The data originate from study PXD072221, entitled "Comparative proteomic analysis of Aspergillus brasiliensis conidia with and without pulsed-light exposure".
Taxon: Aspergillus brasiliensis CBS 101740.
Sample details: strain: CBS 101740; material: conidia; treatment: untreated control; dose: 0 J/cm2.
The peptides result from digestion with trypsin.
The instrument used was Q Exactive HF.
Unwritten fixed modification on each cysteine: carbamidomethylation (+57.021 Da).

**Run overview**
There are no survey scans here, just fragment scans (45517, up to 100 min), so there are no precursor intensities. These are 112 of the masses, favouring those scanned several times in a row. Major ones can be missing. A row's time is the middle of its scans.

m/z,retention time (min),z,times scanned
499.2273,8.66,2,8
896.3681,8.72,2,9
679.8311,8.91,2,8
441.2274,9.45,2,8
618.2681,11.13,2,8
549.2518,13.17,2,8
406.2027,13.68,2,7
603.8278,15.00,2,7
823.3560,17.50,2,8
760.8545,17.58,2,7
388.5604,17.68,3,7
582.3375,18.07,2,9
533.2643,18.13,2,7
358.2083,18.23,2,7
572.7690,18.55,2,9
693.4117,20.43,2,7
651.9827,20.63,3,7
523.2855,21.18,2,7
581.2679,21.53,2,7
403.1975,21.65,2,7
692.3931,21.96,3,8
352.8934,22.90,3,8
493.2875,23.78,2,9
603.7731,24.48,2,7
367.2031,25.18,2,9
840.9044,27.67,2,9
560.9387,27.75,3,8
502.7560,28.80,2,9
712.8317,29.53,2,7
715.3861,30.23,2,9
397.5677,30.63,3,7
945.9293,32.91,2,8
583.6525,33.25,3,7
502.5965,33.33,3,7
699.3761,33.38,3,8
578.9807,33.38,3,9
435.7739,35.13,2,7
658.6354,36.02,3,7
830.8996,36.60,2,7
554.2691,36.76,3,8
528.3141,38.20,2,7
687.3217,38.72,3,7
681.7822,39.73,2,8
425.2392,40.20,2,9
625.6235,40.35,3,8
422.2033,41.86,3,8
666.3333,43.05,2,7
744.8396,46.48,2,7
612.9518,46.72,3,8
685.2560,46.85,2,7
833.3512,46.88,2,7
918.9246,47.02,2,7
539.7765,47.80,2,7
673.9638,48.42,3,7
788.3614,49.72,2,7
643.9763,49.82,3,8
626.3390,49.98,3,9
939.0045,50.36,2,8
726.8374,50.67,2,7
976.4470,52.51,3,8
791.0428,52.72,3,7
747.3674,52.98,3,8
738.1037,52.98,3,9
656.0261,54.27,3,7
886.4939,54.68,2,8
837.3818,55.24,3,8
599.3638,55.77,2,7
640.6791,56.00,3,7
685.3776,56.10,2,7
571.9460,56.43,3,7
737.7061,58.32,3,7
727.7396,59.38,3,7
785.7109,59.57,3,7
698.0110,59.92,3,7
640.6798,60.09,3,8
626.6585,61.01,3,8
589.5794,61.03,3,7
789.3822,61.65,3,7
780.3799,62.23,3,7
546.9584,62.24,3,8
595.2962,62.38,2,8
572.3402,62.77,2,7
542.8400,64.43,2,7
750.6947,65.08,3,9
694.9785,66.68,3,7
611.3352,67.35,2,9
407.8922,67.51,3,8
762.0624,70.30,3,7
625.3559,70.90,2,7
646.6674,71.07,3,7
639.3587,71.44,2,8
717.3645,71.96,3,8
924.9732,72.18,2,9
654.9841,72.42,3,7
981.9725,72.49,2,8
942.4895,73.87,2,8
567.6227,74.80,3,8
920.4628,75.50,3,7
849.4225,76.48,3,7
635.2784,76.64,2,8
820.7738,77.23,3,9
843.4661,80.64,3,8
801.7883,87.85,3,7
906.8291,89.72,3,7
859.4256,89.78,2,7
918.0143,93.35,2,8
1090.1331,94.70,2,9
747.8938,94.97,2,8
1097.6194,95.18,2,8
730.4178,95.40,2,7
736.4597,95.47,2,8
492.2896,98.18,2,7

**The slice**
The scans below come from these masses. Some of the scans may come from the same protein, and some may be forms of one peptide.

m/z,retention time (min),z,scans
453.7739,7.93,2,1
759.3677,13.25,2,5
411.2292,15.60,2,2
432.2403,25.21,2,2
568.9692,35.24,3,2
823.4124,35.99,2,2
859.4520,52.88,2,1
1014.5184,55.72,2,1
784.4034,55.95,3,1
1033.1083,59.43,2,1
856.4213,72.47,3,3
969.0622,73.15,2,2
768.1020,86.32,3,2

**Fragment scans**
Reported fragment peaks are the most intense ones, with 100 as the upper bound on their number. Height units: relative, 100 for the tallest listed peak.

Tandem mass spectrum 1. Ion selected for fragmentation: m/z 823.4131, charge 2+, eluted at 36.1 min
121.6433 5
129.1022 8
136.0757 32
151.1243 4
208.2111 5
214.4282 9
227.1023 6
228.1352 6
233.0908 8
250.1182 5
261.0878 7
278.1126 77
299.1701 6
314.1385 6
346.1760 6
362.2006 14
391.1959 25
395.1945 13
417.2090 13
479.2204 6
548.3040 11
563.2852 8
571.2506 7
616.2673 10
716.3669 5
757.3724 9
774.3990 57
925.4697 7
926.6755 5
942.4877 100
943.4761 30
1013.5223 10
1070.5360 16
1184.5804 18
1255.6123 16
Identified fragments:
mz,ion
362.2006,y3 +TNK
548.3040,y5 +SV
774.3990,y7 +PE
942.4877,y9 +PA
1013.5223,y10 +A
1070.5360,y11 +G
1184.5804,y12 +N
1255.6123,y13 +A
278.1126,b2 +YN
391.1959,b3 +L
129.1022,y1-H2O
757.3724,y7-NH3
925.4697,y9-NH3
261.0878,b2-NH3
616.2673,b6-NH3
250.1182,a2
227.1023,internal PE
228.1352,internal NL
299.1701,internal NLA
136.0757,immonium Y
Top hit: YNLANGAPAPESVTNK
Estimated confidence: 99%
From: Phosphoglucomutase (ASPBRDRAFT_26569, A0A1L9UWS2)

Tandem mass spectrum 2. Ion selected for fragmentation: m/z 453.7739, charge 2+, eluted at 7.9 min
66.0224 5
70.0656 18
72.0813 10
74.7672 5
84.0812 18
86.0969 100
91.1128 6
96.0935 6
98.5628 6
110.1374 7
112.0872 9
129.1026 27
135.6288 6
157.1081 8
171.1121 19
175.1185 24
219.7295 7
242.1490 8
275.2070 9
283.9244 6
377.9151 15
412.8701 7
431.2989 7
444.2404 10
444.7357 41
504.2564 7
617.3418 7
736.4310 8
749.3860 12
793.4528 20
Identified fragments:
mz,ion
275.2070,y2 +KK
431.2989,y4 +GV
736.4310,y7 +AAY
793.4528,y8 +G
171.1121,b2 +IG
242.1490,b3 +A
129.1026,y1-H2O
72.0813,immonium V
84.0812,immonium K-NH3
86.0969,immonium L/I
Top hit: IGAAYGVKK
Estimated confidence: 99%
From: Phosphoglucomutase (ASPBRDRAFT_26569, A0A1L9UWS2)

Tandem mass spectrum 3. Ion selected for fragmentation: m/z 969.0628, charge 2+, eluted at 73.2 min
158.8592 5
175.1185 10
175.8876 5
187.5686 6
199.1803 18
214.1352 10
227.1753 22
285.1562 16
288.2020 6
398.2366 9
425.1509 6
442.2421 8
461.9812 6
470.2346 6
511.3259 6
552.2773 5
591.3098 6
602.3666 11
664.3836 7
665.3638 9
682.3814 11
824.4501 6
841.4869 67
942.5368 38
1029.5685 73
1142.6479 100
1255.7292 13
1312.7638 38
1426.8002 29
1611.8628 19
Identified fragments:
mz,ion
175.1185,y1 +R
288.2020,y2 +I
602.3666,y5 +SNL
841.4869,y8 +PAA
942.5368,y9 +T
1029.5685,y10 +S
1142.6479,y11 +L
1255.7292,y12 +I
1312.7638,y13 +G
1426.8002,y14 +N
1611.8628,y16 +GQ
227.1753,b2 +LL
511.3259,b5 +VGQ
682.3814,b7 +NG
824.4501,y8-NH3
664.3836,b7-H2O
665.3638,b7-NH3
199.1803,a2
285.1562,internal VGQ
398.2366,internal LVGQ
Top hit: LLVGQNGILSTPAASNLIR
Estimated confidence: 99%
From: Phosphoglucomutase (ASPBRDRAFT_26569, A0A1L9UWS2)

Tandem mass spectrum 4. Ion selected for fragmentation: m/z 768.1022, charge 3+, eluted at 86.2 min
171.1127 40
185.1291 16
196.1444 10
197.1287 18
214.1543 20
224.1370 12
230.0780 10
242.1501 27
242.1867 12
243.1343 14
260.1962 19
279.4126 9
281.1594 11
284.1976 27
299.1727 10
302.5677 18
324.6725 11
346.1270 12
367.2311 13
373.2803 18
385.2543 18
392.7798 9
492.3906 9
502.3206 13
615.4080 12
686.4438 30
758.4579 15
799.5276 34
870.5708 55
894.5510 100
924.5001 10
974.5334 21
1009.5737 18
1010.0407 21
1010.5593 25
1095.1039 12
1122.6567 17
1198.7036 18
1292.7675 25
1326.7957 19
Identified fragments:
mz,ion
260.1962,y2 +LK
373.2803,y3 +L
502.3206,y4 +E
615.4080,y5 +L
686.4438,y6 +A
799.5276,y7 +L
870.5708,y8 +A
1198.7036,y11 +DNV
1326.7957,y12 +K
974.5334,y17 2+
1095.1039,y20 2+ +GLA
171.1127,b2 +LG
284.1976,b3 +L
242.1867,y2-H2O
185.1291,internal LA
230.0780,internal DN
242.1501,internal GLA
243.1343,internal LE
Top hit: LGLATDEYLKDNVALALELLK
Estimated confidence: 99%
From: Phosphoglucomutase (ASPBRDRAFT_26569, A0A1L9UWS2)

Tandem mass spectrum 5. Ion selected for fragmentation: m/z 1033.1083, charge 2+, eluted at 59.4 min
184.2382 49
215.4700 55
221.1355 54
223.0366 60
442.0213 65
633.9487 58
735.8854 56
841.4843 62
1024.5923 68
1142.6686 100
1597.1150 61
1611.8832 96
Compared with scan 3, this peptide measures about 128.09 Da heavier. The peaks in common include scan 3's y8, y11 and y16.
Identified fragments:
mz,ion
841.4843,y8
1142.6686,y11 +LST
1611.8832,y16
1024.5923,p-NH3 2+
Top hit: KLLVGQNGILSTPAASNLIR
Estimated confidence: 60%
From: Phosphoglucomutase (ASPBRDRAFT_26569, A0A1L9UWS2), if the peptide is right

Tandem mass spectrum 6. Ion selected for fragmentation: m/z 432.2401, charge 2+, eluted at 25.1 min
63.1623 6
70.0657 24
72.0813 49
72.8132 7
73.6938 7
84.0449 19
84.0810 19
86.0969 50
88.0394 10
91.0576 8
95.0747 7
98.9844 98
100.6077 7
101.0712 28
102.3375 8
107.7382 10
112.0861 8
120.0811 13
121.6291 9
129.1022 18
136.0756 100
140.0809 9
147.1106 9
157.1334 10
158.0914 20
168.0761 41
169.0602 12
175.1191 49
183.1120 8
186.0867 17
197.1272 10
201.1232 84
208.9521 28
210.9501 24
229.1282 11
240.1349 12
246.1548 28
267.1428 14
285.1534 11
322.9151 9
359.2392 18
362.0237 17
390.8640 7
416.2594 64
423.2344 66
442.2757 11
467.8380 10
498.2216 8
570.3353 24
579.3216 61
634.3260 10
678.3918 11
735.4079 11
Identified fragments:
mz,ion
175.1191,y1 +R
246.1548,y2 +A
359.2392,y3 +L
416.2594,y4 +G
579.3216,y5 +Y
678.3918,y6 +V
735.4079,y7 +G
186.0867,b2 +QG
285.1534,b3 +V
229.1282,y2-NH3
168.0761,b2-H2O
169.0602,b2-NH3
267.1428,b3-H2O
101.0712,a1
158.0914,a2
423.2344,p-H2O 2+
72.0813,immonium V
84.0449,immonium Q-NH3
86.0969,immonium L/I
112.0861,immonium R-NH3
136.0756,immonium Y
Top hit: QGVYGLAR
Estimated confidence: 99%
From: Phosphoglucomutase (ASPBRDRAFT_26569, A0A1L9UWS2)

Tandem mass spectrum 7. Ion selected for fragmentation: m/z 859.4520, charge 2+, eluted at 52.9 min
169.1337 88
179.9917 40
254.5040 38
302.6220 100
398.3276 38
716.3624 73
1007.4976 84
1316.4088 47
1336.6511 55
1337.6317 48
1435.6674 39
Identified fragments:
mz,ion
716.3624,y6
1007.4976,y8 +YQ
1336.6511,y11 +SEL
Top hit: AIPVSELYQGQDIQR via the M+1 peak
Estimated confidence: 60%
From: DnaJ homolog 1, mitochondrial (ASPBRDRAFT_52005, A0A1L9UXK3), if the peptide is right

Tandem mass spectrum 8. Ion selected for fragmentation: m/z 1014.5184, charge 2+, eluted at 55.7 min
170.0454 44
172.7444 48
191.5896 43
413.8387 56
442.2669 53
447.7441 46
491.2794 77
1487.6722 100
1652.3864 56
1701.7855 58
Identified fragments:
mz,ion
491.2794,y5
1487.6722,y14
1701.7855,y16 +DV
442.2669,b4
Top hit: KVVDVGNFAYTDLDGSVTK
Estimated confidence: 60%
From: Phosphoglucomutase (ASPBRDRAFT_26569, A0A1L9UWS2), if the peptide is right

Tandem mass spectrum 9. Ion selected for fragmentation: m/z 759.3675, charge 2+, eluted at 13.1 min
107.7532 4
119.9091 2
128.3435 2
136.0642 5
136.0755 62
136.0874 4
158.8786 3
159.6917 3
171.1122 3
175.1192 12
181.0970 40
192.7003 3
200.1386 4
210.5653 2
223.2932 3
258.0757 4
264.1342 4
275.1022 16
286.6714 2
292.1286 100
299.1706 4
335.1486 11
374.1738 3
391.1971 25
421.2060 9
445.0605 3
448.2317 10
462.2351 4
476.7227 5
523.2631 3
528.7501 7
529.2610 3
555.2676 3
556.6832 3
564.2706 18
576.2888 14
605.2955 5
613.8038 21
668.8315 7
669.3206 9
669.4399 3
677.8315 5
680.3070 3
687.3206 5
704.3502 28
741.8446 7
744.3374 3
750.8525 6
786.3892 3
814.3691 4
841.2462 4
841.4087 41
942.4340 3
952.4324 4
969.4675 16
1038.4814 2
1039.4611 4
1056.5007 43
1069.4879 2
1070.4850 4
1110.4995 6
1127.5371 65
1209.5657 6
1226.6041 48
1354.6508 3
Identified fragments: no assignments
Top hit: not identified

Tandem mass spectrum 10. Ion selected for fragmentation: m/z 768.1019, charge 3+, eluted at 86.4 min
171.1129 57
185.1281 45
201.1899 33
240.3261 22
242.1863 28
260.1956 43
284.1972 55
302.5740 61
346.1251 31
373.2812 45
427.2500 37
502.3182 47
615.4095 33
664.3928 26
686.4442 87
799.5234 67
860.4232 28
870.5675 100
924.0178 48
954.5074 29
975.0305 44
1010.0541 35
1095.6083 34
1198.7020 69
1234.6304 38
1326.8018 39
The same precursor as scan 4 and at about the same time. The peaks in common include scan 4's y3, y4, y5, y6, y7, y8, y11 and y12.
Identified fragments:
mz,ion
260.1956,y2 +LK
373.2812,y3 +L
502.3182,y4 +E
615.4095,y5 +L
686.4442,y6 +A
799.5234,y7 +L
870.5675,y8 +A
1198.7020,y11 +DNV
1326.8018,y12 +K
924.0178,y16 2+
1010.0541,y18 2+ +AT
171.1129,b2 +LG
284.1972,b3 +L
242.1863,y2-H2O
185.1281,internal LA
346.1251,internal TDE
Top hit: LGLATDEYLKDNVALALELLK
Estimated confidence: 99%
From: Phosphoglucomutase (ASPBRDRAFT_26569, A0A1L9UWS2)

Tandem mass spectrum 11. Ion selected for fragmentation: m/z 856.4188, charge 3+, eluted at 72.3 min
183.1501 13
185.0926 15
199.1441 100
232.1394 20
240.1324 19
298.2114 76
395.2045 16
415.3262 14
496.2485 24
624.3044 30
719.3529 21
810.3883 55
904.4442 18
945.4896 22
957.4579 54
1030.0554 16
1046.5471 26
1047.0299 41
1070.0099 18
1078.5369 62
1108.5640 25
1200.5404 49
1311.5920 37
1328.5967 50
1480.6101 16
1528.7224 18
Identified fragments:
mz,ion
232.1394,y2 +GR
395.2045,y3 +Y
496.2485,y4 +T
624.3044,y5 +Q
810.3883,y6 +W
957.4579,y7 +F
1200.5404,y9 +NE
1328.5967,y10 +Q
1528.7224,y12 +SI
1311.5920,y10-NH3
240.1324,b2-NH3
1108.5640,b11-H2O
185.0926,internal PS
Top hit: QKPSETPSIASIQNEFWQTYGR
Estimated confidence: 90%
From: Phosphoglucomutase (ASPBRDRAFT_26569, A0A1L9UWS2)

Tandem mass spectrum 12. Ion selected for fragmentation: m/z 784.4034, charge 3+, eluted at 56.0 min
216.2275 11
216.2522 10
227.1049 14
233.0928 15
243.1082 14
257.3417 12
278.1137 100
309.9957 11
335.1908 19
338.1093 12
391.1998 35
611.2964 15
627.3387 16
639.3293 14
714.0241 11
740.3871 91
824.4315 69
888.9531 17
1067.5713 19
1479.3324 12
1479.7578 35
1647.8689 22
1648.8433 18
Relative to scan 1, the neutral mass is about 705.38 Da heavier. Recurring here: scan 1's b2 and b3. Moved by the same mass: that scan's y3 to 1067.5713 (y9 here), y7 to 1479.7578 (y13 here), y9 to 1647.8689 (y15 here).
Identified fragments:
mz,ion
335.1908,y3 +TSK
611.2964,y5 +FE
1067.5713,y9
627.3387,y11 2+ +SV
1479.7578,y13 +PE
740.3871,y13 2+
1647.8689,y15 +PA
824.4315,y15 2+
278.1137,b2 +YN
391.1998,b3 +L
243.1082,internal ANG
Top hit: YNLANGAPAPESVTNKIFETSK
Estimated confidence: 90%
From: Phosphoglucomutase (ASPBRDRAFT_26569, A0A1L9UWS2)

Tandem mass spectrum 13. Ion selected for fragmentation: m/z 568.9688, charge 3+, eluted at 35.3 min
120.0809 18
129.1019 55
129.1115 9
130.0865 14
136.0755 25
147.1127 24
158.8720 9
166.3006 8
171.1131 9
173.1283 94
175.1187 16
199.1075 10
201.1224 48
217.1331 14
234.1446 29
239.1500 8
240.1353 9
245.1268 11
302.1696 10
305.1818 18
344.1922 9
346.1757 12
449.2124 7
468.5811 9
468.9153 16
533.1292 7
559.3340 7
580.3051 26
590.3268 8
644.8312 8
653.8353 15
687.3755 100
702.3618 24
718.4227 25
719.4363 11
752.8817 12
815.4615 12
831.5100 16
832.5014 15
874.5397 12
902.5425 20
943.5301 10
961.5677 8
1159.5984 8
Identified fragments:
mz,ion
175.1187,y1 +R
590.3268,y6
687.3755,y7 +P
344.1922,y7 2+
815.4615,y8 +K
943.5301,y9 +Q
1159.5984,y11 +TD
580.3051,y11 2+
653.8353,y12 2+ +F
702.3618,y13 2+ +P
468.5811,y13 3+
752.8817,y14 2+ +T
201.1224,b2 +SI
302.1696,b3 +T
644.8312,y12-H2O 2+
173.1283,a2
171.1131,internal GL
199.1075,internal TP
217.1331,internal PF-CO
245.1268,internal PF
346.1757,internal TPF
120.0809,immonium F
129.1115,immonium R
Top hit: SITPFTDQKPGTSGLR
Estimated confidence: 99%
From: Phosphoglucomutase (ASPBRDRAFT_26569, A0A1L9UWS2)

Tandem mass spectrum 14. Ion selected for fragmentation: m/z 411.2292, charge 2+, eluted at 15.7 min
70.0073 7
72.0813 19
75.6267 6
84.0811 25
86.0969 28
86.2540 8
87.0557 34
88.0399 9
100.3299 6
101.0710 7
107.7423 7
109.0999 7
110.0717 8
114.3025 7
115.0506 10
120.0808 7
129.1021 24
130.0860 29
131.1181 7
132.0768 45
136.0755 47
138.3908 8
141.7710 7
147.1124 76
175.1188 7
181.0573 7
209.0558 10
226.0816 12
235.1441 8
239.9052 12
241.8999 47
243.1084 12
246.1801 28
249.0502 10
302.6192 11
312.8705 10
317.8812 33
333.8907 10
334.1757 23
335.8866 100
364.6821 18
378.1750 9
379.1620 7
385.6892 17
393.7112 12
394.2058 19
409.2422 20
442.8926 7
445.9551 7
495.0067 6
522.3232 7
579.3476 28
Identified fragments:
mz,ion
147.1124,y1 +K
246.1801,y2 +V
409.2422,y3 +Y
522.3232,y4 +L
579.3476,y5 +G
243.1084,b2 +NQ
129.1021,y1-H2O
130.0860,y1-NH3
226.0816,b2-NH3
87.0557,a1
334.1757,internal GLY
72.0813,immonium V
84.0811,immonium K-NH3
86.0969,immonium L/I
101.0710,immonium Q
136.0755,immonium Y
Top hit: NQGLYVK
Estimated confidence: 99%
From: Phosphoglucomutase (ASPBRDRAFT_26569, A0A1L9UWS2)

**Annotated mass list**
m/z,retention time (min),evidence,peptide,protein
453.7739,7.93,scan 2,IGAAYGVKK,Phosphoglucomutase (A0A1L9UWS2)
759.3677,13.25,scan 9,unlabelled,-
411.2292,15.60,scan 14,NQGLYVK,Phosphoglucomutase (A0A1L9UWS2)
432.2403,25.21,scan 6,QGVYGLAR,Phosphoglucomutase (A0A1L9UWS2)
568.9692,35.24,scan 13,SITPFTDQKPGTSGLR,Phosphoglucomutase (A0A1L9UWS2)
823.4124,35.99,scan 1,YNLANGAPAPESVTNK,Phosphoglucomutase (A0A1L9UWS2)
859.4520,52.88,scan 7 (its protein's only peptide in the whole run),AIPVSELYQGQDIQR via the M+1 peak (uncertain),"DnaJ homolog 1, mitochondrial (A0A1L9UXK3), if the peptide is right (rests on one peptide)"
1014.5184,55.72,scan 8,KVVDVGNFAYTDLDGSVTK (uncertain),"Phosphoglucomutase (A0A1L9UWS2), if the peptide is right"
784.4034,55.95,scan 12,YNLANGAPAPESVTNKIFETSK,Phosphoglucomutase (A0A1L9UWS2)
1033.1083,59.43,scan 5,KLLVGQNGILSTPAASNLIR (uncertain),"Phosphoglucomutase (A0A1L9UWS2), if the peptide is right"
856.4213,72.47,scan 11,QKPSETPSIASIQNEFWQTYGR,Phosphoglucomutase (A0A1L9UWS2)
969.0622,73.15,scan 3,LLVGQNGILSTPAASNLIR,Phosphoglucomutase (A0A1L9UWS2)
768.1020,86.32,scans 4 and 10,LGLATDEYLKDNVALALELLK,Phosphoglucomutase (A0A1L9UWS2)

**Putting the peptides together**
- Scans 1, 2, 3, 4, 6, 10, 11, 12, 13 and 14: 9 peptides of Phosphoglucomutase (ASPBRDRAFT_26569, A0A1L9UWS2). These scans cover residues 7-22, 74-101, 128-149, 316-323, 398-419, 480-486 and 521-541 of its 555 residues. Scans 5 and 8 may belong here too.